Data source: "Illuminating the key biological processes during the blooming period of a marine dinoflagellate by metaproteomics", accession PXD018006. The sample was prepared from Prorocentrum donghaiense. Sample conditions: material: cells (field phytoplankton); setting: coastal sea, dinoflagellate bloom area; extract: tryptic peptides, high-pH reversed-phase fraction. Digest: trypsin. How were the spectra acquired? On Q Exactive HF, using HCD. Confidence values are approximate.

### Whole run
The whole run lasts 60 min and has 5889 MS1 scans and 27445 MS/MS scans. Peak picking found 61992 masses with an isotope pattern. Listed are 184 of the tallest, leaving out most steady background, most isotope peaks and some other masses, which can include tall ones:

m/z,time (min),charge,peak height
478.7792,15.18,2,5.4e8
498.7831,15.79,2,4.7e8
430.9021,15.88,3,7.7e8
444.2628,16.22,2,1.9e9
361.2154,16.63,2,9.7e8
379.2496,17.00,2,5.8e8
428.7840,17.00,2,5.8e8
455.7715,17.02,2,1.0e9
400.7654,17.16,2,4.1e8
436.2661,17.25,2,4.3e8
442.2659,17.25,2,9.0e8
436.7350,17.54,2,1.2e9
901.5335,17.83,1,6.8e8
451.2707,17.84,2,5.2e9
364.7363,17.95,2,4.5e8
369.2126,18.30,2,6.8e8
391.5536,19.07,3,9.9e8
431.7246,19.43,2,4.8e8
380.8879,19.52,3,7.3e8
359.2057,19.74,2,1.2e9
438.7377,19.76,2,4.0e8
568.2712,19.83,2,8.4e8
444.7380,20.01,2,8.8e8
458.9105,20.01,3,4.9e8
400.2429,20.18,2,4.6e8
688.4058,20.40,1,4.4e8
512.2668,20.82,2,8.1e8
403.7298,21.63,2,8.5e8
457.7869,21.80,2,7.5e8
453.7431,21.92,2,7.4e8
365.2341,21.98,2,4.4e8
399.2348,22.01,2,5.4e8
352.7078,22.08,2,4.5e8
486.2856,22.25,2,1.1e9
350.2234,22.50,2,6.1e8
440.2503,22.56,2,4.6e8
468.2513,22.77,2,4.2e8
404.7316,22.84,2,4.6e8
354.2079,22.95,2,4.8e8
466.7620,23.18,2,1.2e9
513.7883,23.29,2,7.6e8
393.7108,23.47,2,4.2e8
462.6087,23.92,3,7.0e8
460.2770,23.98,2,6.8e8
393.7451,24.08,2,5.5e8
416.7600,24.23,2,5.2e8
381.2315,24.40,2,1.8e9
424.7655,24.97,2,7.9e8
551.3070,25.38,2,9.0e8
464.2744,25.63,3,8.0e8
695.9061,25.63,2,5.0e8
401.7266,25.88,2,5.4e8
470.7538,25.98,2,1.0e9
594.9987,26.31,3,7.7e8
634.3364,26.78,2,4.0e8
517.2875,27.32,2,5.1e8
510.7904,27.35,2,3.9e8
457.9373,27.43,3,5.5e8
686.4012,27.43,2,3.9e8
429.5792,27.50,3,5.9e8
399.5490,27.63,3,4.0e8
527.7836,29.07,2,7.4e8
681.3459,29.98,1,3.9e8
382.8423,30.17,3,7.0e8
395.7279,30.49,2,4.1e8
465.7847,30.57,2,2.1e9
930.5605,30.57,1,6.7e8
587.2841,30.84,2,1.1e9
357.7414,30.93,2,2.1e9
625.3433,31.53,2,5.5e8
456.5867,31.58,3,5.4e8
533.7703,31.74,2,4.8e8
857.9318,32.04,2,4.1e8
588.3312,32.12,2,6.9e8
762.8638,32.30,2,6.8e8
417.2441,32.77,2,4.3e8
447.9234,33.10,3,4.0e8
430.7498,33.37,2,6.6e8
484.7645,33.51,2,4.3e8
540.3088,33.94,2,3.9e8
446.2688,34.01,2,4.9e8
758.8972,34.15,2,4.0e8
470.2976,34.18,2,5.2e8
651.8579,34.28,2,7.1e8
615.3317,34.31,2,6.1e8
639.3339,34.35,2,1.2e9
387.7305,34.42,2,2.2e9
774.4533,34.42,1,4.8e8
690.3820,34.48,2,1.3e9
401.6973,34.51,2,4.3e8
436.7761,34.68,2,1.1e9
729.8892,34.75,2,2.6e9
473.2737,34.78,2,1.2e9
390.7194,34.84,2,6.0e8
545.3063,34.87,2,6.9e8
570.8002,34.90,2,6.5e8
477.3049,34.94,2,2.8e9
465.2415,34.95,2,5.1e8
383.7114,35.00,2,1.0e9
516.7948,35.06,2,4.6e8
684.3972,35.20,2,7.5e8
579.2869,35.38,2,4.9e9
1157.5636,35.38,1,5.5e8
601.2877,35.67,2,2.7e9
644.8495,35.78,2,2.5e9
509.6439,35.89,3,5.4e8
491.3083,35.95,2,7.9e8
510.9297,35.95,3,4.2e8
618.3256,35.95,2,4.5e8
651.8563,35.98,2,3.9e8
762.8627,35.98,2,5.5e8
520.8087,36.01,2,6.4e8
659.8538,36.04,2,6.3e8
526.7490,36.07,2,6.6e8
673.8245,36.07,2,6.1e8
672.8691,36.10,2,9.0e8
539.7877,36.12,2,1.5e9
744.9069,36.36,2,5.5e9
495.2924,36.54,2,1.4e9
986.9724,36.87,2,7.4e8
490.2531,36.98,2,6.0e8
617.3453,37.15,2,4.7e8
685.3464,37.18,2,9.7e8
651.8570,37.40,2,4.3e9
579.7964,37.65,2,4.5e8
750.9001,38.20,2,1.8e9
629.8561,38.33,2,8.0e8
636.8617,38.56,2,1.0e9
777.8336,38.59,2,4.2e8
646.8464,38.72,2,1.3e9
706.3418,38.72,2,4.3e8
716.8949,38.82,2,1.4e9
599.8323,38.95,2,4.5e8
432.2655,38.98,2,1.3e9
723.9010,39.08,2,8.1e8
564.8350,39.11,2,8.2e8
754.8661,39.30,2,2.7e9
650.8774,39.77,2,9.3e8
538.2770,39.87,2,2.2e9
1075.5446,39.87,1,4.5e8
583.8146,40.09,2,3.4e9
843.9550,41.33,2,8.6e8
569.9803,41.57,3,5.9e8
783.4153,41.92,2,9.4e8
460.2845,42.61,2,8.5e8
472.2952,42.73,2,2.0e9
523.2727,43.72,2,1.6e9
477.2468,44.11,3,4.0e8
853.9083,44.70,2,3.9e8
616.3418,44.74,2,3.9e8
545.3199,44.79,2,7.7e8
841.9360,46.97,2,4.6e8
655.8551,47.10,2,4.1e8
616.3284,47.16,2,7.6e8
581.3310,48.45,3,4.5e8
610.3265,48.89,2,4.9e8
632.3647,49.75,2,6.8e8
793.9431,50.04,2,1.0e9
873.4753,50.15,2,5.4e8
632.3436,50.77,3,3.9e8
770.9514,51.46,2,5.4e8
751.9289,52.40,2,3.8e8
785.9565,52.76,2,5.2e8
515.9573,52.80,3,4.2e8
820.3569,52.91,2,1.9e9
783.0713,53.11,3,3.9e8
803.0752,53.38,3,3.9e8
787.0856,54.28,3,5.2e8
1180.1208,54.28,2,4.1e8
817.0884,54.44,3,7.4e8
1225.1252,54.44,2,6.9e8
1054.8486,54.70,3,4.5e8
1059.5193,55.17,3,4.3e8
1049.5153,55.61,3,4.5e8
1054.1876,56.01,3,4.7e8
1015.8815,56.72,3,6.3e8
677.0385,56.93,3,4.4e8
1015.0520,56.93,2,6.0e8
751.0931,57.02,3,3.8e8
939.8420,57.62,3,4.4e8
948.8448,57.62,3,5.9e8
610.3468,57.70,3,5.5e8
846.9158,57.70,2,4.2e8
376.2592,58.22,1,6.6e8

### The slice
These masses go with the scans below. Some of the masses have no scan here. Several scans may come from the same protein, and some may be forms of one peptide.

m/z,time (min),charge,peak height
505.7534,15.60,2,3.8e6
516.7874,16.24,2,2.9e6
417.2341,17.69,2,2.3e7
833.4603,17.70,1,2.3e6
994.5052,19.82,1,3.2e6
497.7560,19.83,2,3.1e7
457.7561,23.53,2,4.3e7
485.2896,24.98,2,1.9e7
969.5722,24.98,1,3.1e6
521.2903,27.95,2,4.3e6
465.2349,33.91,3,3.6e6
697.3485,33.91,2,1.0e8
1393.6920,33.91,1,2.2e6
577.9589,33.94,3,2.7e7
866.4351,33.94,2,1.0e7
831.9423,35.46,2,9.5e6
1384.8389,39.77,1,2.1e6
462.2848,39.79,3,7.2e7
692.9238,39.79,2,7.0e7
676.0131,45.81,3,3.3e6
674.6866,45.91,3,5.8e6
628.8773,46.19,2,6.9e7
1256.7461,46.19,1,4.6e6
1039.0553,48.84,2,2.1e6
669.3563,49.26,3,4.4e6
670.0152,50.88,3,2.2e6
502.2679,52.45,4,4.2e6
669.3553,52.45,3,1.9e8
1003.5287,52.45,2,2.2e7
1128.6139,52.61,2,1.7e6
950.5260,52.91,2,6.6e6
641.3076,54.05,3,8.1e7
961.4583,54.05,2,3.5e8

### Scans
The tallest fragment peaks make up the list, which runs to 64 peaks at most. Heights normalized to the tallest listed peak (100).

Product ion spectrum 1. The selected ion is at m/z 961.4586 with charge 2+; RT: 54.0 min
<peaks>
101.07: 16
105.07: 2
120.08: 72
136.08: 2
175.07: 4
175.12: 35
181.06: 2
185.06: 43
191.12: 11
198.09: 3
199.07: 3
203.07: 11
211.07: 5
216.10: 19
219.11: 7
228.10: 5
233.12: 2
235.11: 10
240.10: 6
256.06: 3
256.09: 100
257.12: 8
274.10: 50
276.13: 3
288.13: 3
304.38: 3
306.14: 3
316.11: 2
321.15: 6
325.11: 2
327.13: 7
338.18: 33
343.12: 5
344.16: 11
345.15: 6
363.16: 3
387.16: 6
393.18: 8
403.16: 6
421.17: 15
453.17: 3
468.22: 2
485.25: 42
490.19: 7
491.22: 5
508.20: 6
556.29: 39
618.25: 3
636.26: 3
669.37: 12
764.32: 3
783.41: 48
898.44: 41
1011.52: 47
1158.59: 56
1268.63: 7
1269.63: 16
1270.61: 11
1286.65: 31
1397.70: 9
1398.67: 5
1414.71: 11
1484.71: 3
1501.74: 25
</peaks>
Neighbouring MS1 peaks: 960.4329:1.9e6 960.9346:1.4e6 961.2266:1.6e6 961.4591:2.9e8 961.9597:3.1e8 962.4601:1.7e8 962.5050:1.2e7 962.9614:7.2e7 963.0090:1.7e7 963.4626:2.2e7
Top candidate: DSAFSQQFLDNLAFYR (confidence 99%)
From: PSI subunit V (PCOR1329_LOCUS4116, A0ABN9PLS6, Prorocentrum cordatum)
Marked peaks: 175.12 y(1) | 338.18 y(2) | 485.25 y(3) | 556.29 y(4) | 669.37 y(5) | 783.41 y(6) | 898.44 y(7) | 1011.52 y(8) | 1158.59 y(9) | 1286.65 y(10) | 1414.71 y(11) | 1501.74 y(12) | 203.07 b(2) | 274.10 b(3) | 421.17 b(4) | 508.20 b(5) | 636.26 b(6) | 764.32 b(7) | 321.15 y(2)-NH3 | 468.22 y(3)-NH3 | 1268.63 y(10)-H2O | 1269.63 y(10)-NH3 | 1484.71 y(12)-NH3 | 185.06 b(2)-H2O | 256.09 b(3)-H2O | 403.16 b(4)-H2O | 490.19 b(5)-H2O | 618.25 b(6)-H2O | 175.07 a(2) | 393.18 a(4) | 191.12 AF-CO internal | 198.09 SQ-H2O internal | 216.10 SQ internal | 219.11 AF internal | 235.11 FS internal | 257.12 QQ internal | 276.13 QF internal | 288.13 SAF-H2O internal | 306.14 SAF internal | 344.16 SQQ internal | 345.15 FSQ-H2O internal | 363.16 FSQ internal | 491.22 FSQQ internal | 101.07 imm. Q | 120.08 imm. F | 136.08 imm. Y

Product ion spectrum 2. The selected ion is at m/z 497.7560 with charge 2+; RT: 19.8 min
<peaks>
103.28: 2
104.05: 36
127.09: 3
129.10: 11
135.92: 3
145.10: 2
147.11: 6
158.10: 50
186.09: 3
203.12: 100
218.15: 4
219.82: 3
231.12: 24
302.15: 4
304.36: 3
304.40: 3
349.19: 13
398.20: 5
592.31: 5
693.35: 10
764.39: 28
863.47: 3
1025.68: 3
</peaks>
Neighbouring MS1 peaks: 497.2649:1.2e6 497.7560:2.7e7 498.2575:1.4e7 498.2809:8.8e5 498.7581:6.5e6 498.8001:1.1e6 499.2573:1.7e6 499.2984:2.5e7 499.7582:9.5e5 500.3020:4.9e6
Top candidate: MVATGSVMAK (confidence 99%)
From: Granule-bound starch synthase 1, chloroplastic/amyloplastic (PCOR1329_LOCUS53679, A0ABN9V1B6, Prorocentrum cordatum)
Marked peaks: 147.11 y(1) | 218.15 y(2) | 349.19 y(3) | 592.31 y(6) | 693.35 y(7) | 764.39 y(8) | 863.47 y(9) | 231.12 b(2) | 302.15 b(3) | 129.10 y(1)-H2O | 203.12 a(2) | 104.05 imm. M

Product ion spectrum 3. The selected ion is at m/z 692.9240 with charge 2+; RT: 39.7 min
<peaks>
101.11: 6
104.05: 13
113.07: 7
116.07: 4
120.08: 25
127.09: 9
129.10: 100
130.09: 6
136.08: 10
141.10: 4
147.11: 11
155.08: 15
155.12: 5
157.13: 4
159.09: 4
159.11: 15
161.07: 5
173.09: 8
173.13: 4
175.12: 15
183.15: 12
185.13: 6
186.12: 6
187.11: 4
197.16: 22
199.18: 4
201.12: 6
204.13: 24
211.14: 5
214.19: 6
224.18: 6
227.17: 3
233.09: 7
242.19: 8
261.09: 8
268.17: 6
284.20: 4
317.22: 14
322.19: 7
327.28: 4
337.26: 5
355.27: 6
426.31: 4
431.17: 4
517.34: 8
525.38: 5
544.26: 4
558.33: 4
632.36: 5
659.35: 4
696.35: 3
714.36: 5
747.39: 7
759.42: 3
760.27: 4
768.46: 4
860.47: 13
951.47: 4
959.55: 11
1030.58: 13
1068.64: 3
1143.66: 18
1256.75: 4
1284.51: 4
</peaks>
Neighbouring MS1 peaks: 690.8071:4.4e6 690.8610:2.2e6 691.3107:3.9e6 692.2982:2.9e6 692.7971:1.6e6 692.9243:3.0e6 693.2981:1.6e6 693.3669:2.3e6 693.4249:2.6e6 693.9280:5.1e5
Top candidate: KILAVLDN(deam)SLIGK (confidence 99%)
From: 14-3-3 domain-containing protein (PCOR1329_LOCUS65287, A0ABN9WB24, Prorocentrum cordatum)
Marked peaks: 147.11 y(1) | 204.13 y(2) | 317.22 y(3) | 517.34 y(5) | 632.36 y(6) | 747.39 y(7) | 860.47 y(8) | 959.55 y(9) | 1030.58 y(10) | 1143.66 y(11) | 1256.75 y(12) | 242.19 b(2) | 355.27 b(3) | 426.31 b(4) | 525.38 b(5) | 1068.64 b(10) | 129.10 y(1)-H2O | 130.09 y(1)-NH3 | 186.12 y(2)-H2O | 187.11 y(2)-NH3 | 224.18 b(2)-H2O | 337.26 b(3)-H2O | 101.11 a(1) | 214.19 a(2) | 327.28 a(3) | 284.20 LAV internal

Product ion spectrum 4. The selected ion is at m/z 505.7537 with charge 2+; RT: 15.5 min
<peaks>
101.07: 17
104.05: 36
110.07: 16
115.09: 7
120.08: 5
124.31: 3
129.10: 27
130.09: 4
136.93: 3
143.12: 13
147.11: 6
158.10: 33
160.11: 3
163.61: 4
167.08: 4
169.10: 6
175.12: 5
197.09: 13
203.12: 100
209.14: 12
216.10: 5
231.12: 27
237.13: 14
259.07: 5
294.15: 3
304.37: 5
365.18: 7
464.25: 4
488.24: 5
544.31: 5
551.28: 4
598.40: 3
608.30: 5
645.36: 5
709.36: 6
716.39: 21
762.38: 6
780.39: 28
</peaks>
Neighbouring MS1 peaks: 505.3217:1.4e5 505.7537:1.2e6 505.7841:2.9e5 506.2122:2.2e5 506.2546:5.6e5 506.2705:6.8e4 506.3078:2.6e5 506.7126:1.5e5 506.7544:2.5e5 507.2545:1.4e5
Relative to scan 2, this peptide measures about 16.00 Da heavier. Shared peaks include that scan's b(2) and y(1). Moved by the same mass: scan 2's y(3) to 365.18, y(6) to 608.30, y(7) to 709.36, y(8) to 780.39.
Top candidate: MVATGSVM(ox)AK (confidence 99%)
From: Granule-bound starch synthase 1, chloroplastic/amyloplastic (PCOR1329_LOCUS53679, A0ABN9V1B6, Prorocentrum cordatum)
Marked peaks: 147.11 y(1) | 365.18 y(3) | 464.25 y(4) | 551.28 y(5) | 608.30 y(6) | 709.36 y(7) | 780.39 y(8) | 231.12 b(2) | 129.10 y(1)-H2O | 130.09 y(1)-NH3 | 544.31 y(6)-CH4SO | 645.36 y(7)-CH4SO | 716.39 y(8)-CH4SO | 762.38 y(8)-H2O | 203.12 a(2) | 104.05 imm. M

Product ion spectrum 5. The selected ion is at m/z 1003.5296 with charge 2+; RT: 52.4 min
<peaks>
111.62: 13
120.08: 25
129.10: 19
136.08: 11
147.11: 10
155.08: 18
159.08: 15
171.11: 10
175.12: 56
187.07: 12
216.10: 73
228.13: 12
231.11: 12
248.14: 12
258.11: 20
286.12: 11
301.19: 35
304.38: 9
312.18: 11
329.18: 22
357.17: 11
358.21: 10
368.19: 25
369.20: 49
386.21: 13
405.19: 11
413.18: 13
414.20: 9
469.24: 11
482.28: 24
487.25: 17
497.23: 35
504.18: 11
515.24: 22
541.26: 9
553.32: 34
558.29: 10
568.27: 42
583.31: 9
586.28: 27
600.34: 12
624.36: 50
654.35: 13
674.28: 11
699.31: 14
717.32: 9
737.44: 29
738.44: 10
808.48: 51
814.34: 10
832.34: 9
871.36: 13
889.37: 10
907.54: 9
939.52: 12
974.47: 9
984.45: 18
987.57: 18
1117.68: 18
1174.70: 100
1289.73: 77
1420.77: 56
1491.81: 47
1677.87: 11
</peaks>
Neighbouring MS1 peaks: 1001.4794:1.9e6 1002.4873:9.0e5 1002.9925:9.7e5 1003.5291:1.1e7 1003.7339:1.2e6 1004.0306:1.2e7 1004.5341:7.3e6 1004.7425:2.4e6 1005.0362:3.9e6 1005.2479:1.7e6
Top candidate: TGGLGEAMDGLPVALAALGHR (confidence 99%)
From: a variant or close relative of Granule-bound starch synthase 1, chloroplastic/amyloplastic (PCOR1329_LOCUS53679, A0ABN9V1B6, Prorocentrum cordatum)
Marked peaks: 175.12 y(1) | 312.18 y(2) | 369.20 y(3) | 482.28 y(4) | 553.32 y(5) | 624.36 y(6) | 737.44 y(7) | 808.48 y(8) | 907.54 y(9) | 1117.68 y(11) | 1174.70 y(12) | 1289.73 y(13) | 1420.77 y(14) | 1491.81 y(15) | 1677.87 y(17) | 159.08 b(2) | 216.10 b(3) | 329.18 b(4) | 386.21 b(5) | 515.24 b(6) | 586.28 b(7) | 717.32 b(8) | 832.34 b(9) | 889.37 b(10) | 987.57 y(10)-NH3 | 368.19 b(5)-H2O | 497.23 b(6)-H2O | 568.27 b(7)-H2O | 699.31 b(8)-H2O | 814.34 b(9)-H2O | 871.36 b(10)-H2O | 984.45 b(11)-H2O | 301.19 a(4) | 358.21 a(5) | 487.25 a(6) | 558.29 a(7) | 171.11 GL internal | 187.07 GE internal | 228.13 GGL internal | 258.11 GEA internal | 357.17 GLGE internal

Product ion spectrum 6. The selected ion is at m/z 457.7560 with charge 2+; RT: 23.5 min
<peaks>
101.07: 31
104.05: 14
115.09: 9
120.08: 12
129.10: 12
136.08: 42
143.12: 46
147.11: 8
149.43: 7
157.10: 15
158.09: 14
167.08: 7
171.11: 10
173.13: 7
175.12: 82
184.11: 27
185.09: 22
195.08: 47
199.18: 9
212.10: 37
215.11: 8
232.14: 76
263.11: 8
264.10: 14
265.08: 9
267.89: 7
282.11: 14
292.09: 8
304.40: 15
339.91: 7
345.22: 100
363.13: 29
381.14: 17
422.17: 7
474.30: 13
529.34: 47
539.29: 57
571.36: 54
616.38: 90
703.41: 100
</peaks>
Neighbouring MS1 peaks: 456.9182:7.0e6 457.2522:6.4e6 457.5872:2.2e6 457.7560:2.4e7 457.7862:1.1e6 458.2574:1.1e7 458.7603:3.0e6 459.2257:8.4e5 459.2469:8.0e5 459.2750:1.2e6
Top candidate: NPSSALIGR (confidence 45%); alternatively NPSSALLGR (confidence 45%)
Mass alone cannot separate the I and L versions.
From: ABC transmembrane type-1 domain-containing protein (PCOR1329_LOCUS45860, A0ABN9U7D0, Prorocentrum cordatum)
Marked peaks (top candidate): 175.12 y(1) | 232.14 y(2) | 345.22 y(3) | 529.34 y(5) | 616.38 y(6) | 703.41 y(7) | 212.10 b(2) | 158.09 y(1)-NH3 | 215.11 y(2)-NH3 | 195.08 b(2)-NH3 | 282.11 b(3)-NH3 | 184.11 a(2) | 143.12 IG-CO internal | 157.10 PS-CO internal | 167.08 PS-H2O internal | 171.11 IG internal | 185.09 PS internal

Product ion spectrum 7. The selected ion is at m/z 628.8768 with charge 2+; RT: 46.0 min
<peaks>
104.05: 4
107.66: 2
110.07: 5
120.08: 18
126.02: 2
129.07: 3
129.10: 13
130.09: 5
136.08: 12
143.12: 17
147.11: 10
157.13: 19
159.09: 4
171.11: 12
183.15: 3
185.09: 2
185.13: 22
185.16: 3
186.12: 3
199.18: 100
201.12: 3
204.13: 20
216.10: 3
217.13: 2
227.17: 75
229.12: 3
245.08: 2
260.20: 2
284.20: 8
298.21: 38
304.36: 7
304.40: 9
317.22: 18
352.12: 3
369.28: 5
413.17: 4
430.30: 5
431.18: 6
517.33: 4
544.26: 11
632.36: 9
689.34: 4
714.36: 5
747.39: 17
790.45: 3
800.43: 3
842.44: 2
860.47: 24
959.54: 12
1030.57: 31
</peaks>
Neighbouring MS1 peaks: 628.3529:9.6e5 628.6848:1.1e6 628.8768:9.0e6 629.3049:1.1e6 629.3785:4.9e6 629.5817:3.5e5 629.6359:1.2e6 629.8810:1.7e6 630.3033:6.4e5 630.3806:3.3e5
Against scan 3, this peptide measures about 128.09 Da lighter. The peaks in common include that scan's y(2), y(3), y(5), y(6), y(7), y(8), y(9) and y(10). Moved by the same mass: that scan's b(3) to 227.17 (b(2) here), b(4) to 298.21 (b(3) here).
Top candidate: ILAVLDN(deam)SLIGK (confidence 99%)
From: 14-3-3 domain-containing protein (PCOR1329_LOCUS65287, A0ABN9WB24, Prorocentrum cordatum)
Marked peaks: 147.11 y(1) | 204.13 y(2) | 317.22 y(3) | 430.30 y(4) | 517.33 y(5) | 632.36 y(6) | 747.39 y(7) | 860.47 y(8) | 959.54 y(9) | 1030.57 y(10) | 227.17 b(2) | 298.21 b(3) | 129.10 y(1)-H2O | 130.09 y(1)-NH3 | 186.12 y(2)-H2O | 199.18 a(2) | 143.12 AV-CO internal | 157.13 LA-CO internal | 171.11 AV internal | 185.13 LA internal | 201.12 SL internal | 229.12 LD internal | 284.20 LAV internal | 431.18 LDN(deam)S internal

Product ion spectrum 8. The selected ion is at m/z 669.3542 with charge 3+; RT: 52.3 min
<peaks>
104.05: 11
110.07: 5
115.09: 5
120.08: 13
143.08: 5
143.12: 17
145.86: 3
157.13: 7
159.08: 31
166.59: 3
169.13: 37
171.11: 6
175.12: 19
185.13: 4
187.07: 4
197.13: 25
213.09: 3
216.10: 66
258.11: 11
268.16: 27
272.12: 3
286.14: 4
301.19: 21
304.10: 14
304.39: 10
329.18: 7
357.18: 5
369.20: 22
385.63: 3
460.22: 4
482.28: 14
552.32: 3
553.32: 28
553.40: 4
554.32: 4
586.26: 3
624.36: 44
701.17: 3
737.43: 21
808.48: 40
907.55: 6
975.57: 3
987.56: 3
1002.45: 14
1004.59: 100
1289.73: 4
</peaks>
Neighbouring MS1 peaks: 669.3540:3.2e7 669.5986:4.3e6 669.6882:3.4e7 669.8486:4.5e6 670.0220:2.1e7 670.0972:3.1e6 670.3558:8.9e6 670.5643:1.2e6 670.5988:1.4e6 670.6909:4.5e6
The same neutral mass as scan 5, at another charge and at about the same time. The peaks in common include scan 5's y(3), y(4), y(5), y(6), y(7), y(8), y(9) and y(13).
Top candidate: TGGLGEAMDGLPVALAALGHR (confidence 99%)
From: a variant or close relative of Granule-bound starch synthase 1, chloroplastic/amyloplastic (PCOR1329_LOCUS53679, A0ABN9V1B6, Prorocentrum cordatum)
Marked peaks: 175.12 y(1) | 369.20 y(3) | 482.28 y(4) | 553.32 y(5) | 624.36 y(6) | 737.43 y(7) | 808.48 y(8) | 907.55 y(9) | 1004.59 y(10) | 1289.73 y(13) | 159.08 b(2) | 216.10 b(3) | 329.18 b(4) | 1002.45 b(11) | 987.56 y(10)-NH3 | 301.19 a(4) | 115.09 AA-CO internal | 143.08 AA internal | 143.12 GL-CO internal | 157.13 AL-CO internal | 169.13 PV-CO internal | 171.11 GL internal | 185.13 AL internal | 187.07 GE internal | 197.13 PV internal | 258.11 GEA internal | 268.16 GLP internal | 286.14 DGL internal | 304.10 MDG internal | 357.18 GLGE internal | 104.05 imm. M | 110.07 imm. H

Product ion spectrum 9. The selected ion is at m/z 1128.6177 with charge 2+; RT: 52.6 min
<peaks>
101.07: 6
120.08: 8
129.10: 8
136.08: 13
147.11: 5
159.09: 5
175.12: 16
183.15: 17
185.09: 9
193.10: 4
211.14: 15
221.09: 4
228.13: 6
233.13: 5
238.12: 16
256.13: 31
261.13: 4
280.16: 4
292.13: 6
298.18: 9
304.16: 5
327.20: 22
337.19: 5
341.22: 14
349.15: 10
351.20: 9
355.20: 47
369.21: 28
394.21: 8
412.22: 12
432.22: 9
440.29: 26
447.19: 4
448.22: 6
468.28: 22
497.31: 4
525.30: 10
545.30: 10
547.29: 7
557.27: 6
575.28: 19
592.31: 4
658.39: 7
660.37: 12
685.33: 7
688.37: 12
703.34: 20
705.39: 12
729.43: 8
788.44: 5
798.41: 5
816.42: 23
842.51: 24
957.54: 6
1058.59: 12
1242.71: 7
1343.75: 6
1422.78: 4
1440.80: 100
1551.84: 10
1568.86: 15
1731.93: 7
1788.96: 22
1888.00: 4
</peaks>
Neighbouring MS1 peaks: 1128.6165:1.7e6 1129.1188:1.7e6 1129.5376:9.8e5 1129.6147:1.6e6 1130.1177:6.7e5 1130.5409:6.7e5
Top candidate: IPSAVGYQPTLATDLALLQER (confidence 75%)
Marked peaks: 175.12 y(1) | 304.16 y(2) | 432.22 y(3) | 545.30 y(4) | 658.39 y(5) | 729.43 y(6) | 842.51 y(7) | 957.54 y(8) | 1058.59 y(9) | 1242.71 y(11) | 1343.75 y(12) | 1440.80 y(13) | 1568.86 y(14) | 1731.93 y(15) | 1788.96 y(16) | 1888.00 y(17) | 211.14 b(2) | 298.18 b(3) | 369.21 b(4) | 468.28 b(5) | 525.30 b(6) | 688.37 b(7) | 816.42 b(8) | 1551.84 y(14)-NH3 | 280.16 b(3)-H2O | 351.20 b(4)-H2O | 798.41 b(8)-H2O | 183.15 a(2) | 341.22 a(4) | 440.29 a(5) | 497.31 a(6) | 660.37 a(7) | 185.09 PS internal | 193.10 GY-CO internal | 221.09 GY internal | 228.13 AVG internal | 238.12 PSA-H2O internal | 256.13 PSA internal | 292.13 YQ internal | 349.15 GYQ internal | 355.20 PSAV internal | 412.22 PSAVG internal | 448.22 VGYQ internal | 575.28 PSAVGY internal | 101.07 imm. Q | 136.08 imm. Y

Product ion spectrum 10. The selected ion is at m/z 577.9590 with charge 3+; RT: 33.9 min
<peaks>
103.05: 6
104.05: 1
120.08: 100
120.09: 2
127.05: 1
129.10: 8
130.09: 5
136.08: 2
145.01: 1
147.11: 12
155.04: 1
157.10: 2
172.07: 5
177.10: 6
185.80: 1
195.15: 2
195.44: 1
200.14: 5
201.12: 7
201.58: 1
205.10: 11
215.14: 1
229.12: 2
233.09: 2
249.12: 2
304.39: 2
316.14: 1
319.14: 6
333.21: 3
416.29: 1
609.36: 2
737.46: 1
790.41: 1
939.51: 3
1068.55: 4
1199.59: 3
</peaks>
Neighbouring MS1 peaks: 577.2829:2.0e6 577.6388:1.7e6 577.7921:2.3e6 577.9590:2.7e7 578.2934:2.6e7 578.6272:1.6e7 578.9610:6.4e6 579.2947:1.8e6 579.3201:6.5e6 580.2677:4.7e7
Top candidate: FGNLTMESDKYISVK (confidence 99%)
From: Clathrin heavy chain (PCOR1329_LOCUS22680, A0ABN9RQ16, Prorocentrum cordatum)
Marked peaks: 147.11 y(1) | 333.21 y(3) | 609.36 y(5) | 737.46 y(6) | 939.51 y(8) | 1068.55 y(9) | 1199.59 y(10) | 205.10 b(2) | 319.14 b(3) | 129.10 y(1)-H2O | 130.09 y(1)-NH3 | 215.14 y(4)-NH3^2 | 177.10 a(2) | 172.07 GN internal | 201.12 IS internal | 233.09 TM internal | 104.05 imm. M | 120.08 imm. F | 136.08 imm. Y

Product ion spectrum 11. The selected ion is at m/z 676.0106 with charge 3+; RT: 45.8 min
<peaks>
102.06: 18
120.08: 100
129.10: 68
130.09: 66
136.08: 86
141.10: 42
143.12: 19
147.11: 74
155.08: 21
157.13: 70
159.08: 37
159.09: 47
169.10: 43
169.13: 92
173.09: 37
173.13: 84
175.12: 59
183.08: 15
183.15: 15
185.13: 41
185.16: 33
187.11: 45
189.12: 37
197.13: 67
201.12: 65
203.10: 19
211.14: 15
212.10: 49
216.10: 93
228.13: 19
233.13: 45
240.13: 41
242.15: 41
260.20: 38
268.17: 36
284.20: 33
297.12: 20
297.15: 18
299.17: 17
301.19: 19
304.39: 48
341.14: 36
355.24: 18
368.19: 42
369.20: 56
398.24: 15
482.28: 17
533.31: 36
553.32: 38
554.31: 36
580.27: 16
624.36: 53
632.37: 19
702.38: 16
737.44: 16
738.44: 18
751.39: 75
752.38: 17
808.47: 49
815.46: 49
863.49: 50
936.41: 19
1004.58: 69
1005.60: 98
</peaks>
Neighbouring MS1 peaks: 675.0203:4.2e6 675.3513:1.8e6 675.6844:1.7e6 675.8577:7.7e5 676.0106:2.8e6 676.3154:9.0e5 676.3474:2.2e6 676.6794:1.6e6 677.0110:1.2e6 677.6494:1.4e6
Top candidate: TGGLGEAM(ox)DGLPTALAALGHR as its M+2 isotope (confidence 85%)
From: Granule-bound starch synthase 1, chloroplastic/amyloplastic (PCOR1329_LOCUS53679, A0ABN9V1B6, Prorocentrum cordatum)
Marked peaks: 175.12 y(1) | 369.20 y(3) | 482.28 y(4) | 553.32 y(5) | 624.36 y(6) | 737.44 y(7) | 808.47 y(8) | 159.08 b(2) | 216.10 b(3) | 233.13 y(4)-NH3^2 | 368.19 b(5)-H2O | 102.06 imm. E | 738.44 y(7) iso1

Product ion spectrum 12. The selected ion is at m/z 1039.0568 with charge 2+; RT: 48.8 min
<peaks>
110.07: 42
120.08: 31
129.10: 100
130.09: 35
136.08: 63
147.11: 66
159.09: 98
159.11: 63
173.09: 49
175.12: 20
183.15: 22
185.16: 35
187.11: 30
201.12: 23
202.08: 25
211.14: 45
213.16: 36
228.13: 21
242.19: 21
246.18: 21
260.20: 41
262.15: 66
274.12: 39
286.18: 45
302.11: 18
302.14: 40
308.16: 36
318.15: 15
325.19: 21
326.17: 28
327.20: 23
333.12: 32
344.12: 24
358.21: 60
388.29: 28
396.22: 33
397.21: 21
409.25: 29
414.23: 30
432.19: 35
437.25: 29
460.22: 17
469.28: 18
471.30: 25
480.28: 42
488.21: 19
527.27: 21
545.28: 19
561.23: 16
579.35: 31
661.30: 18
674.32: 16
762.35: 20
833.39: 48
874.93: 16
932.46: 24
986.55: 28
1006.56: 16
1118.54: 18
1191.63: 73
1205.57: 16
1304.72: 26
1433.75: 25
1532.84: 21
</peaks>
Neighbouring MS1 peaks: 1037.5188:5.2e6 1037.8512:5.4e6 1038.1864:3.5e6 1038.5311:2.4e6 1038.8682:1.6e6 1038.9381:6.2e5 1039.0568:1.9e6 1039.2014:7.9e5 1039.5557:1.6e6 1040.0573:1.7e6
Top candidate: VINAM(ox)VEIGQADQIVAYVK (confidence 99%)
From: Clathrin heavy chain (PCOR1329_LOCUS22680, A0ABN9RQ16, Prorocentrum cordatum)
Marked peaks: 147.11 y(1) | 246.18 y(2) | 409.25 y(3) | 480.28 y(4) | 579.35 y(5) | 1006.56 y(9) | 1191.63 y(11) | 1304.72 y(12) | 1433.75 y(13) | 1532.84 y(14) | 213.16 b(2) | 327.20 b(3) | 545.28 b(5) | 129.10 y(1)-H2O | 130.09 y(1)-NH3 | 527.27 b(5)-H2O | 185.16 a(2) | 318.15 AM(ox)V internal | 333.12 NAM(ox) internal | 432.19 NAM(ox)V internal | 136.08 imm. Y

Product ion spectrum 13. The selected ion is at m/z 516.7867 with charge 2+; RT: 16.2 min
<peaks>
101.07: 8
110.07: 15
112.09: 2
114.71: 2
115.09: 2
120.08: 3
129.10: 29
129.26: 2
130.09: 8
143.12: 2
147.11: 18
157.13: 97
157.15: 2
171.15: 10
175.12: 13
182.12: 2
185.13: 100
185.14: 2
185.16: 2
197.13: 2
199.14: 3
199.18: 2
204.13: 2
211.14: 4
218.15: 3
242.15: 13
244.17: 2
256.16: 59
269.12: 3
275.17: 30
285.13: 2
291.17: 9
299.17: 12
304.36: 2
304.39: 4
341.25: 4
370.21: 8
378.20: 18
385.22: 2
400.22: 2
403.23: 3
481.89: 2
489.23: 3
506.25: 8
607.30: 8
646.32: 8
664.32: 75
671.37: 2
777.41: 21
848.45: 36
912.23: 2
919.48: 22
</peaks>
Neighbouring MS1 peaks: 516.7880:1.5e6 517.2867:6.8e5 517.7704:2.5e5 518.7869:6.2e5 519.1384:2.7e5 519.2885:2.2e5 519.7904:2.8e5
Top candidate: IAAIGTQSSGK (confidence 99%)
From: Dynamin-type G domain-containing protein (PCOR1329_LOCUS18076, A0ABN9R958, Prorocentrum cordatum)
Marked peaks: 147.11 y(1) | 204.13 y(2) | 291.17 y(3) | 378.20 y(4) | 506.25 y(5) | 607.30 y(6) | 664.32 y(7) | 777.41 y(8) | 848.45 y(9) | 919.48 y(10) | 185.13 b(2) | 256.16 b(3) | 129.10 y(1)-H2O | 130.09 y(1)-NH3 | 489.23 y(5)-NH3 | 646.32 y(7)-H2O | 157.13 a(2) | 242.15 AIG internal | 400.22 IGTQ internal | 101.07 imm. Q

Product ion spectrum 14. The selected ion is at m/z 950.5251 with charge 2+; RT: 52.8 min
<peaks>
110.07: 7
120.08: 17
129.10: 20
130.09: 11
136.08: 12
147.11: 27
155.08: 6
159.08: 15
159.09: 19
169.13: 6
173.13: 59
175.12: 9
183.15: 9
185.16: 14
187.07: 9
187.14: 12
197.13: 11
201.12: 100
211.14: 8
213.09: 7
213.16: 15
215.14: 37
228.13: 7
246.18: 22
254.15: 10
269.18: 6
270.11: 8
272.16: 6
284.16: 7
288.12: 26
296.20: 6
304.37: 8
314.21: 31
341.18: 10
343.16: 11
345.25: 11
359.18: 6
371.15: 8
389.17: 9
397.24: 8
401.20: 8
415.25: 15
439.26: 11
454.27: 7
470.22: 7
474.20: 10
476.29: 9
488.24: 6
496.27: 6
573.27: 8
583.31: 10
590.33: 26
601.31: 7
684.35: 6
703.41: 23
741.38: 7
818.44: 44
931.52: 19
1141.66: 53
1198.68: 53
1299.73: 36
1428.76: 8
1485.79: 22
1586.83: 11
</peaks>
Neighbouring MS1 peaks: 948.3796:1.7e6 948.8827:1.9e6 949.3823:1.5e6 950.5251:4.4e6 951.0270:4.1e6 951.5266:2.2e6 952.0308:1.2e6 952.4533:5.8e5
Top candidate: SLLTGETGPLIDINMVVK (confidence 99%)
From: Clathrin heavy chain (PCOR1329_LOCUS22680, A0ABN9RQ16, Prorocentrum cordatum)
Marked peaks: 147.11 y(1) | 246.18 y(2) | 345.25 y(3) | 476.29 y(4) | 590.33 y(5) | 703.41 y(6) | 818.44 y(7) | 931.52 y(8) | 1141.66 y(10) | 1198.68 y(11) | 1299.73 y(12) | 1485.79 y(14) | 1586.83 y(15) | 201.12 b(2) | 314.21 b(3) | 415.25 b(4) | 601.31 b(6) | 129.10 y(1)-H2O | 130.09 y(1)-NH3 | 296.20 b(3)-H2O | 397.24 b(4)-H2O | 454.27 b(5)-H2O | 583.31 b(6)-H2O | 684.35 b(7)-H2O | 741.38 b(8)-H2O | 173.13 a(2) | 155.08 GP internal | 159.08 TG internal | 183.15 PL-CO internal | 187.07 GE internal | 187.14 LT-CO internal | 197.13 LT-H2O internal | 211.14 PL internal | 215.14 LT internal | 228.13 IN internal | 270.11 TGE-H2O internal | 288.12 TGE internal | 343.16 DIN internal | 389.17 TGET internal | 401.20 LTGE internal | 439.26 PLID internal | 474.20 DINM internal

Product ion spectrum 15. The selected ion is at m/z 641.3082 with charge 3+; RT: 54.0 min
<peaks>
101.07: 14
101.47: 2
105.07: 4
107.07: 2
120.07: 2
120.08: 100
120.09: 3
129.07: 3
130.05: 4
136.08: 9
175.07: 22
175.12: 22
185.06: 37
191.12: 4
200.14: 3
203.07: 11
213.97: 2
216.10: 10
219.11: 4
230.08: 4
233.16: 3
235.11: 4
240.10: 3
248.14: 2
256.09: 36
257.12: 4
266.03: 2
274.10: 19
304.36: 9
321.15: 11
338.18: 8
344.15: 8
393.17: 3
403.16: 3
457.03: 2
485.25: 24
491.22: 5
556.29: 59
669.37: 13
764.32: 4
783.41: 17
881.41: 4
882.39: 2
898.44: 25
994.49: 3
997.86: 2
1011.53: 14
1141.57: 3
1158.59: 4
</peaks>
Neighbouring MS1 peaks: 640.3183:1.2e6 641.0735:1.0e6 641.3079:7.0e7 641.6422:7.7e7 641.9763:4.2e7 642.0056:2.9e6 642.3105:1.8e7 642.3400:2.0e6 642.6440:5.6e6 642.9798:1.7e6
The same neutral mass as scan 1, in a different charge state and at about the same time. Shared peaks include scan 1's y(2), y(3), y(4), y(5), y(6), y(7), y(8) and y(9).
Top candidate: DSAFSQQFLDNLAFYR (confidence 99%)
From: PSI subunit V (PCOR1329_LOCUS4116, A0ABN9PLS6, Prorocentrum cordatum)
Marked peaks: 175.12 y(1) | 338.18 y(2) | 485.25 y(3) | 556.29 y(4) | 669.37 y(5) | 783.41 y(6) | 898.44 y(7) | 1011.53 y(8) | 1158.59 y(9) | 203.07 b(2) | 274.10 b(3) | 764.32 b(7) | 321.15 y(2)-NH3 | 881.41 y(7)-NH3 | 994.49 y(8)-NH3 | 1141.57 y(9)-NH3 | 185.06 b(2)-H2O | 256.09 b(3)-H2O | 403.16 b(4)-H2O | 175.07 a(2) | 191.12 AF-CO internal | 216.10 SQ internal | 219.11 AF internal | 230.08 DN internal | 235.11 FS internal | 257.12 QQ internal | 344.15 SQQ internal | 393.17 SAFS internal | 491.22 FSQQ internal | 101.07 imm. Q | 120.08 imm. F | 136.08 imm. Y

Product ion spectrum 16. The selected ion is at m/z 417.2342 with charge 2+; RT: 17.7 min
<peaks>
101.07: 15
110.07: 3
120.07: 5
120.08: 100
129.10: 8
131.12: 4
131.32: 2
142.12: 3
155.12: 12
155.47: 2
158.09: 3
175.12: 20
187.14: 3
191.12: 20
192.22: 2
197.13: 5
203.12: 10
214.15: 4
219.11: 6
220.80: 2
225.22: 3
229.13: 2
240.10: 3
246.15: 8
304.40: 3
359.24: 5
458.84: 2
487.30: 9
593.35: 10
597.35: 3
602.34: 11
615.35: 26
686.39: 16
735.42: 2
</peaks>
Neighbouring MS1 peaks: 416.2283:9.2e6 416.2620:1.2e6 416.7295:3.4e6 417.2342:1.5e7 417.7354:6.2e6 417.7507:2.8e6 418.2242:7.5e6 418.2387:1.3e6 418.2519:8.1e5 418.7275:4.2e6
Top candidate: FAQQLAR (confidence 99%)
From: ABC1 atypical kinase-like domain-containing protein (PCOR1329_LOCUS43361, A0ABN9TXW9, Prorocentrum cordatum)
Marked peaks: 175.12 y(1) | 246.15 y(2) | 359.24 y(3) | 487.30 y(4) | 615.35 y(5) | 686.39 y(6) | 219.11 b(2) | 158.09 y(1)-NH3 | 229.13 y(2)-NH3 | 191.12 a(2) | 101.07 imm. Q | 120.08 imm. F

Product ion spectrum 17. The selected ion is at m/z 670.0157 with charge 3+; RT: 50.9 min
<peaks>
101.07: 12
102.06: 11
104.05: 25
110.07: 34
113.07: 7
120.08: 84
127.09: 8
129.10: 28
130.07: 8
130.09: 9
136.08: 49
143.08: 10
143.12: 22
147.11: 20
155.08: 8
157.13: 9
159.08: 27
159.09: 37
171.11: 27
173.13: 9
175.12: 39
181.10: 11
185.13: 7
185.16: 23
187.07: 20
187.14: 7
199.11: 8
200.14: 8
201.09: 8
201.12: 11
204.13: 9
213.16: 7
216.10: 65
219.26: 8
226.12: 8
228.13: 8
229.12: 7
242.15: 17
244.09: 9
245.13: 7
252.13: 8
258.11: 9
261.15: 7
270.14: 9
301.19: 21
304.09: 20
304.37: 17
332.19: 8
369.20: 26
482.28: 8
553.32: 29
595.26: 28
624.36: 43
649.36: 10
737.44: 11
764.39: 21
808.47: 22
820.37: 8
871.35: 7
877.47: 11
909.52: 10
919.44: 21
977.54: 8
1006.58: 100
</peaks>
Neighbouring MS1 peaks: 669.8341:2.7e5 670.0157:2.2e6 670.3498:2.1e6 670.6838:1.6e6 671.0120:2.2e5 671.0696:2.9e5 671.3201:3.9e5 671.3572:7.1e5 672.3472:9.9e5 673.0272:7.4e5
Top candidate: TGGLGEAMDGLPTALAALGHR (confidence 99%)
From: Granule-bound starch synthase 1, chloroplastic/amyloplastic (PCOR1329_LOCUS53679, A0ABN9V1B6, Prorocentrum cordatum)
Marked peaks: 175.12 y(1) | 369.20 y(3) | 482.28 y(4) | 553.32 y(5) | 624.36 y(6) | 737.44 y(7) | 808.47 y(8) | 909.52 y(9) | 1006.58 y(10) | 159.08 b(2) | 216.10 b(3) | 871.35 b(10)-H2O | 228.13 GGL internal | 242.15 ALG internal | 252.13 PTA-H2O internal | 258.11 GEA internal | 270.14 PTA internal | 304.09 MDG internal | 102.06 imm. E | 104.05 imm. M | 110.07 imm. H
Probably co-isolated: EAWHAPQVIVIDFGLANK/3 at m/z 670.03, with 147.11 y(1) | 201.09 b(2) | 261.15 y(2) | 332.19 y(3) | 595.26 b(5) | 764.39 y(7) | 820.37 b(7) | 919.44 b(8)

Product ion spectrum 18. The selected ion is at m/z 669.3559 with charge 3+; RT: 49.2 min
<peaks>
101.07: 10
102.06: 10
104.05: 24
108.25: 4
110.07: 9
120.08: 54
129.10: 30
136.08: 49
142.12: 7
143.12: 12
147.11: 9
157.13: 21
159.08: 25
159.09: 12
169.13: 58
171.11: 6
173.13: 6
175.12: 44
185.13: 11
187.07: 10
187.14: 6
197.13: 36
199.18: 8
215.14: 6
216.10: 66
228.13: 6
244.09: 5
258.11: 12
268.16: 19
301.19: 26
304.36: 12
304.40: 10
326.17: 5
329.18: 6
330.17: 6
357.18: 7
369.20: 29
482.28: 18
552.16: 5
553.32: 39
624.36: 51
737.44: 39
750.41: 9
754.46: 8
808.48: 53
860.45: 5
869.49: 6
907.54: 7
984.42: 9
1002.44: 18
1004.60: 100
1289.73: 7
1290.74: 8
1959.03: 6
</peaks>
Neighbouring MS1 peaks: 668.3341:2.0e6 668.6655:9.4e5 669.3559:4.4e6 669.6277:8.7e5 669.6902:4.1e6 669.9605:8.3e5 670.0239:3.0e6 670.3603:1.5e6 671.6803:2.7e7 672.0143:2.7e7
The same neutral mass as scan 5, in a different charge state, but 3 min earlier. Shared peaks include scan 5's y(3), y(4), y(5), y(6), y(7), y(8), y(9) and y(13).
Top candidate: TGGLGEAMDGLPVALAALGHR (confidence 99%)
From: a variant or close relative of Granule-bound starch synthase 1, chloroplastic/amyloplastic (PCOR1329_LOCUS53679, A0ABN9V1B6, Prorocentrum cordatum)
Marked peaks: 175.12 y(1) | 369.20 y(3) | 482.28 y(4) | 553.32 y(5) | 624.36 y(6) | 737.44 y(7) | 808.48 y(8) | 907.54 y(9) | 1004.60 y(10) | 1289.73 y(13) | 159.08 b(2) | 216.10 b(3) | 329.18 b(4) | 1002.44 b(11) | 301.19 a(4) | 143.12 GL-CO internal | 157.13 AL-CO internal | 169.13 PV-CO internal | 171.11 GL internal | 185.13 AL internal | 187.07 GE internal | 197.13 PV internal | 228.13 GGL internal | 258.11 GEA internal | 268.16 GLP internal | 357.18 GLGE internal | 102.06 imm. E | 104.05 imm. M | 110.07 imm. H | 1290.74 y(13) iso1

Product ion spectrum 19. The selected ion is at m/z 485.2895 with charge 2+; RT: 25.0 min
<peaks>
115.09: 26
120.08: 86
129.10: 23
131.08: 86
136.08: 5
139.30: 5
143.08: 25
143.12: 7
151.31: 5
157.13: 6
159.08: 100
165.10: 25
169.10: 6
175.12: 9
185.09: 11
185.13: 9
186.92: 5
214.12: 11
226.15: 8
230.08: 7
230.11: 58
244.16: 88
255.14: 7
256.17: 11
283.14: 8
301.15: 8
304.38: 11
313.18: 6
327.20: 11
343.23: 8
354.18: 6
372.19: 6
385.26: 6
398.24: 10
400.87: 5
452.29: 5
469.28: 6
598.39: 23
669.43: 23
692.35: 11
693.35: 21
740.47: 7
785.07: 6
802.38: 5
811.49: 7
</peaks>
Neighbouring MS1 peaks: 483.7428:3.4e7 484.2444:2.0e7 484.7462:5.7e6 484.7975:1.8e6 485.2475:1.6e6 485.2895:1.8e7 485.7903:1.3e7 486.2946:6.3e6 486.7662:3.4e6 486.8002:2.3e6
Top candidate: SAAAAIAAVPK (confidence 99%)
From: Granule-bound starch synthase 1, chloroplastic/amyloplastic (PCOR1329_LOCUS53679, A0ABN9V1B6, Prorocentrum cordatum)
Marked peaks: 244.16 y(2) | 343.23 y(3) | 598.39 y(6) | 669.43 y(7) | 740.47 y(8) | 811.49 y(9) | 159.08 b(2) | 230.11 b(3) | 301.15 b(4) | 372.19 b(5) | 129.10 y(1)-H2O | 226.15 y(2)-H2O | 283.14 b(4)-H2O | 354.18 b(5)-H2O | 131.08 a(2) | 115.09 AA-CO internal | 143.08 AA internal | 157.13 AI-CO internal | 185.13 AI internal | 214.12 AAA internal | 256.17 AAI internal | 327.20 AAAI internal

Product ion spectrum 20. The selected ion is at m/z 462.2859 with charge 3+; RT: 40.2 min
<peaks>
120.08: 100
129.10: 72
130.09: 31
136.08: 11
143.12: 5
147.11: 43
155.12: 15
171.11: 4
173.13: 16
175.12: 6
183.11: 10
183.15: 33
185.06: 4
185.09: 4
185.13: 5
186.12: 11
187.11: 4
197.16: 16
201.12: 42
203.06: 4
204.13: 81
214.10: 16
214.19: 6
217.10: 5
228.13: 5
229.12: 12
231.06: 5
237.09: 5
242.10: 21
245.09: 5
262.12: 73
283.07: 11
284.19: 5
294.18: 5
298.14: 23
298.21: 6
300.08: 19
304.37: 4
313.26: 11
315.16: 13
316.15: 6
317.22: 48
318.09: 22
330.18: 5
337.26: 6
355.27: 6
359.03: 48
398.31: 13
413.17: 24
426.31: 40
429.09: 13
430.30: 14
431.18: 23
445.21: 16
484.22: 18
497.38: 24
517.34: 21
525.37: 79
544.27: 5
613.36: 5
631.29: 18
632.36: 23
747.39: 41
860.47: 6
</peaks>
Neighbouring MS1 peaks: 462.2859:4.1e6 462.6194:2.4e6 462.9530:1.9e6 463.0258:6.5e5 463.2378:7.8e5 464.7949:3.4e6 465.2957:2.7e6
Same neutral mass as scan 3, at another charge. The peaks in common include that scan's b(5), y(1), y(2), y(3), y(5), y(6), y(7) and y(8).
Top candidate: KILAVLDN(deam)SLIGK (confidence 99%)
From: 14-3-3 domain-containing protein (PCOR1329_LOCUS65287, A0ABN9WB24, Prorocentrum cordatum)
Marked peaks: 147.11 y(1) | 204.13 y(2) | 317.22 y(3) | 430.30 y(4) | 517.34 y(5) | 632.36 y(6) | 747.39 y(7) | 860.47 y(8) | 355.27 b(3) | 426.31 b(4) | 525.37 b(5) | 129.10 y(1)-H2O | 130.09 y(1)-NH3 | 186.12 y(2)-H2O | 187.11 y(2)-NH3 | 337.26 b(3)-H2O | 214.19 a(2) | 398.31 a(4) | 497.38 a(5) | 284.19 LAV internal | 298.14 N(deam)SL-H2O internal | 298.21 ILA internal | 300.08 DN(deam)S-H2O internal | 316.15 N(deam)SL internal | 318.09 DN(deam)S internal | 431.18 LDN(deam)S internal

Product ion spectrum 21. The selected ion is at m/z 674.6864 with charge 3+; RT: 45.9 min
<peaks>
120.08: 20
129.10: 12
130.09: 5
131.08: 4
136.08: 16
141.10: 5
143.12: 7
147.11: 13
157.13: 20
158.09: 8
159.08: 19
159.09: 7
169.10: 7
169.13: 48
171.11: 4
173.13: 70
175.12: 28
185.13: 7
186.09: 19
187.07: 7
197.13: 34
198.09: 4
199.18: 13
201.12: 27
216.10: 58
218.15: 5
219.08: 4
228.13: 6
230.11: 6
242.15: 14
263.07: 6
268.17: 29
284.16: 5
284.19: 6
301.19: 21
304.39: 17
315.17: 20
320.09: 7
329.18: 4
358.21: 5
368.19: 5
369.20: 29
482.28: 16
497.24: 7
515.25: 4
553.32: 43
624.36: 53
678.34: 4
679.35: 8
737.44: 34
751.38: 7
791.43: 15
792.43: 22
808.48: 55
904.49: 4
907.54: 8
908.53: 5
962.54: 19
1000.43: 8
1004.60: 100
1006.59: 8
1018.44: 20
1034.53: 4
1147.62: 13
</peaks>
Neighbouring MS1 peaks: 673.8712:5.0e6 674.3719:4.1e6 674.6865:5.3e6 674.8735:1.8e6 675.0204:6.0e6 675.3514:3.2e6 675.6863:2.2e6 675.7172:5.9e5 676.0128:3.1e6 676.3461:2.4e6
Against scan 18, the neutral mass is about 15.99 Da heavier. The peaks in common include scan 18's y(3), y(4), y(5), y(6), y(7), y(8), y(9) and y(10). Moved by the same mass: scan 18's b(11) to 1018.44.
Top candidate: TGGLGEAM(ox)DGLPVALAALGHR (confidence 99%)
From: a variant or close relative of Granule-bound starch synthase 1, chloroplastic/amyloplastic (PCOR1329_LOCUS53679, A0ABN9V1B6, Prorocentrum cordatum)
Marked peaks: 175.12 y(1) | 369.20 y(3) | 482.28 y(4) | 553.32 y(5) | 624.36 y(6) | 737.44 y(7) | 808.48 y(8) | 907.54 y(9) | 1004.60 y(10) | 159.08 b(2) | 216.10 b(3) | 329.18 b(4) | 1018.44 b(11) | 158.09 y(1)-NH3 | 198.09 b(3)-H2O | 368.19 b(5)-H2O | 497.24 b(6)-H2O | 1000.43 b(11)-H2O | 131.08 a(2) | 301.19 a(4) | 143.12 GL-CO internal | 157.13 AL-CO internal | 169.13 PV-CO internal | 171.11 GL internal | 185.13 AL internal | 187.07 GE internal | 197.13 PV internal | 219.08 AM(ox) internal | 228.13 GGL internal | 242.15 ALG internal | 263.07 M(ox)D internal | 268.17 GLP internal | 284.19 VAL internal | 320.09 M(ox)DG internal

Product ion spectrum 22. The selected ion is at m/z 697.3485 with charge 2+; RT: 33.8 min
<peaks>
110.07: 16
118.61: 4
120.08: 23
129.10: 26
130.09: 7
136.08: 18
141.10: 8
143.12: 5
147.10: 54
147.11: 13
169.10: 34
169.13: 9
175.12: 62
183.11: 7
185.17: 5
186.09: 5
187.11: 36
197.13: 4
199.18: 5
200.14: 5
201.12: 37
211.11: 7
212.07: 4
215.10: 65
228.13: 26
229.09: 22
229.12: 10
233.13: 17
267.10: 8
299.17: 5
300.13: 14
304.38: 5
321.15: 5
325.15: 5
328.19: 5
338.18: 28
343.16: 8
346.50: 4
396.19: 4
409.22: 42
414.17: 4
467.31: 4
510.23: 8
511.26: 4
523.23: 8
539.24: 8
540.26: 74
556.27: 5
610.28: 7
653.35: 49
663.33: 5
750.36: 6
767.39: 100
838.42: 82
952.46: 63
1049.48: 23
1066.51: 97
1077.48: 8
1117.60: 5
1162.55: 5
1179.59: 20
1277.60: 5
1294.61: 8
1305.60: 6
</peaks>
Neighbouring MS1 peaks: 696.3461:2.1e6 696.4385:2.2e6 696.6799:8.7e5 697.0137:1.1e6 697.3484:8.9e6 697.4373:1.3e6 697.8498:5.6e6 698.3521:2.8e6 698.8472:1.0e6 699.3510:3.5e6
Top candidate: VDINNANIMAYR (confidence 99%)
From: Photosystem II 12 kDa extrinsic protein (PCOR1329_LOCUS36418, A0ABN9T7R1, Prorocentrum cordatum)
Marked peaks: 175.12 y(1) | 338.18 y(2) | 409.22 y(3) | 540.26 y(4) | 653.35 y(5) | 767.39 y(6) | 838.42 y(7) | 952.46 y(8) | 1066.51 y(9) | 1179.59 y(10) | 1294.61 y(11) | 215.10 b(2) | 328.19 b(3) | 556.27 b(5) | 321.15 y(2)-NH3 | 523.23 y(4)-NH3 | 750.36 y(6)-NH3 | 1049.48 y(9)-NH3 | 1162.55 y(10)-NH3 | 1277.60 y(11)-NH3 | 539.24 b(5)-NH3 | 610.28 b(6)-NH3 | 187.11 a(2) | 186.09 NA internal | 200.14 IN-CO internal | 201.12 DI-CO internal | 228.13 IN internal | 229.09 NN internal | 229.12 DI internal | 299.17 ANI internal | 300.13 NNA internal | 343.16 DIN internal | 414.17 NNAN internal | 136.08 imm. Y

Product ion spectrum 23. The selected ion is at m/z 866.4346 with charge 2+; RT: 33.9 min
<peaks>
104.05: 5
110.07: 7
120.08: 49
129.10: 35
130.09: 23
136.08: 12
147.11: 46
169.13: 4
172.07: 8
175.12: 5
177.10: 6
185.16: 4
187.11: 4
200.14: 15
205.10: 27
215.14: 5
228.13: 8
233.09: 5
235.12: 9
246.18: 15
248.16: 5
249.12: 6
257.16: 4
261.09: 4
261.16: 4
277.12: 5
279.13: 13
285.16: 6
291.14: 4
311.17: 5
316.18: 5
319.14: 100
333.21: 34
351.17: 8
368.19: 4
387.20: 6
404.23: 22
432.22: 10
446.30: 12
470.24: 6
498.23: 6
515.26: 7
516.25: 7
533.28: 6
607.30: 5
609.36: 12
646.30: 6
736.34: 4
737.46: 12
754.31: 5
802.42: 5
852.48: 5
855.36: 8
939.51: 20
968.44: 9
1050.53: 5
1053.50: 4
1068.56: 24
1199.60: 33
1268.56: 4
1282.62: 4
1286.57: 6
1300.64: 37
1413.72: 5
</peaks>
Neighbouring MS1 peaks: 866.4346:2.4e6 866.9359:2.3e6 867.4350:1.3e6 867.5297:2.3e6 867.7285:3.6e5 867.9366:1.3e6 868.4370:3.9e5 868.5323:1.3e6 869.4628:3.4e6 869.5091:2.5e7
The same neutral mass as scan 10, at another charge and at about the same time. Recurring here: that scan's b(3), y(1), y(3), y(5), y(6), y(8), y(9) and y(10).
Top candidate: FGNLTMESDKYISVK (confidence 99%)
From: Clathrin heavy chain (PCOR1329_LOCUS22680, A0ABN9RQ16, Prorocentrum cordatum)
Marked peaks: 147.11 y(1) | 246.18 y(2) | 333.21 y(3) | 446.30 y(4) | 609.36 y(5) | 737.46 y(6) | 852.48 y(7) | 939.51 y(8) | 1068.56 y(9) | 1199.60 y(10) | 1300.64 y(11) | 1413.72 y(12) | 205.10 b(2) | 319.14 b(3) | 432.22 b(4) | 1286.57 b(11) | 129.10 y(1)-H2O | 130.09 y(1)-NH3 | 1282.62 y(11)-H2O | 515.26 b(5)-H2O | 516.25 b(5)-NH3 | 646.30 b(6)-H2O | 1268.56 b(11)-H2O | 177.10 a(2) | 291.14 a(3) | 404.23 a(4) | 172.07 GN internal | 187.11 SV internal | 200.14 NL-CO internal | 215.14 LT internal | 228.13 NL internal | 233.09 TM internal | 261.09 ME internal | 285.16 GNL internal | 104.05 imm. M | 120.08 imm. F | 136.08 imm. Y

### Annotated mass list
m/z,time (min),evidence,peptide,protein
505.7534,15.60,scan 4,MVATGSVM(ox)AK,"Granule-bound starch synthase 1, chloroplastic/amyloplastic (A0ABN9V1B6)"
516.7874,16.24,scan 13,IAAIGTQSSGK,Dynamin-type G domain-containing protein (A0ABN9R958)
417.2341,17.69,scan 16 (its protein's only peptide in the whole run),FAQQLAR,ABC1 atypical kinase-like domain-containing protein (A0ABN9TXW9) (rests on one peptide)
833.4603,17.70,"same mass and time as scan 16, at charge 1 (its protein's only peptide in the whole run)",FAQQLAR,ABC1 atypical kinase-like domain-containing protein (A0ABN9TXW9) (rests on one peptide)
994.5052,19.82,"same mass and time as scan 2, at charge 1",MVATGSVMAK,"Granule-bound starch synthase 1, chloroplastic/amyloplastic (A0ABN9V1B6)"
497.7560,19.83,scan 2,MVATGSVMAK,"Granule-bound starch synthase 1, chloroplastic/amyloplastic (A0ABN9V1B6)"
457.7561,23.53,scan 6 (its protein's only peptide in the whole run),NPSSALIGR (I or L uncertain),ABC transmembrane type-1 domain-containing protein (A0ABN9U7D0) (rests on one peptide)
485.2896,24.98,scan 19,SAAAAIAAVPK,"Granule-bound starch synthase 1, chloroplastic/amyloplastic (A0ABN9V1B6)"
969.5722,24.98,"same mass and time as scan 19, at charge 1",SAAAAIAAVPK,"Granule-bound starch synthase 1, chloroplastic/amyloplastic (A0ABN9V1B6)"
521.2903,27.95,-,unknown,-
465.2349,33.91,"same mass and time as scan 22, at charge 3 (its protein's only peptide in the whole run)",VDINNANIMAYR,Photosystem II 12 kDa extrinsic protein (A0ABN9T7R1) (rests on one peptide)
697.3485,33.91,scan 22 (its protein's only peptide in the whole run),VDINNANIMAYR,Photosystem II 12 kDa extrinsic protein (A0ABN9T7R1) (rests on one peptide)
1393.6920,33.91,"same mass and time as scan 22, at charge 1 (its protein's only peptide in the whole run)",VDINNANIMAYR,Photosystem II 12 kDa extrinsic protein (A0ABN9T7R1) (rests on one peptide)
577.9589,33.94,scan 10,FGNLTMESDKYISVK,Clathrin heavy chain (A0ABN9RQ16)
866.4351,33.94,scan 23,FGNLTMESDKYISVK,Clathrin heavy chain (A0ABN9RQ16)
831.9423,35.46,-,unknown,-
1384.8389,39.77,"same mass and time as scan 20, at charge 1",KILAVLDN(deam)SLIGK,14-3-3 domain-containing protein (A0ABN9WB24)
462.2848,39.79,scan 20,KILAVLDN(deam)SLIGK,14-3-3 domain-containing protein (A0ABN9WB24)
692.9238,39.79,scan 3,KILAVLDN(deam)SLIGK,14-3-3 domain-containing protein (A0ABN9WB24)
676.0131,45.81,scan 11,TGGLGEAM(ox)DGLPTALAALGHR as its M+2 isotope,"Granule-bound starch synthase 1, chloroplastic/amyloplastic (A0ABN9V1B6)"
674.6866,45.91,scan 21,TGGLGEAM(ox)DGLPVALAALGHR,"a variant or close relative of Granule-bound starch synthase 1, chloroplastic/amyloplastic (A0ABN9V1B6)"
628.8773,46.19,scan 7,ILAVLDN(deam)SLIGK,14-3-3 domain-containing protein (A0ABN9WB24)
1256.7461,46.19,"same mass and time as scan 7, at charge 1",ILAVLDN(deam)SLIGK,14-3-3 domain-containing protein (A0ABN9WB24)
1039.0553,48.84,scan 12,VINAM(ox)VEIGQADQIVAYVK,Clathrin heavy chain (A0ABN9RQ16)
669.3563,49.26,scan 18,TGGLGEAMDGLPVALAALGHR,"a variant or close relative of Granule-bound starch synthase 1, chloroplastic/amyloplastic (A0ABN9V1B6)"
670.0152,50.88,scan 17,TGGLGEAMDGLPTALAALGHR,"Granule-bound starch synthase 1, chloroplastic/amyloplastic (A0ABN9V1B6)"
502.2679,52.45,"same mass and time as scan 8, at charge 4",TGGLGEAMDGLPVALAALGHR,"a variant or close relative of Granule-bound starch synthase 1, chloroplastic/amyloplastic (A0ABN9V1B6)"
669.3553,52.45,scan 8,TGGLGEAMDGLPVALAALGHR,"a variant or close relative of Granule-bound starch synthase 1, chloroplastic/amyloplastic (A0ABN9V1B6)"
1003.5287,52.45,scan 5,TGGLGEAMDGLPVALAALGHR,"a variant or close relative of Granule-bound starch synthase 1, chloroplastic/amyloplastic (A0ABN9V1B6)"
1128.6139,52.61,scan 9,IPSAVGYQPTLATDLALLQER (uncertain),-
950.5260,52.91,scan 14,SLLTGETGPLIDINMVVK,Clathrin heavy chain (A0ABN9RQ16)
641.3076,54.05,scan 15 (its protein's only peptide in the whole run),DSAFSQQFLDNLAFYR,PSI subunit V (A0ABN9PLS6) (rests on one peptide)
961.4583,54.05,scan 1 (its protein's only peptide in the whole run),DSAFSQQFLDNLAFYR,PSI subunit V (A0ABN9PLS6) (rests on one peptide)

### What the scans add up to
- Scans 2, 4, 5, 8, 11, 17, 18, 19 and 21: 4 peptides of Granule-bound starch synthase 1, chloroplastic/amyloplastic (PCOR1329_LOCUS53679, A0ABN9V1B6, Prorocentrum cordatum) or of its close relatives.
- Scans 3, 7 and 20: 2 peptides of 14-3-3 domain-containing protein (PCOR1329_LOCUS65287, A0ABN9WB24, Prorocentrum cordatum). These scans cover residues 284-296 of its 1193 residues.
- Scans 10, 12, 14 and 23: 3 peptides of Clathrin heavy chain (PCOR1329_LOCUS22680, A0ABN9RQ16, Prorocentrum cordatum). These scans cover residues 26-40, 506-524 and 553-570 of its 985 residues.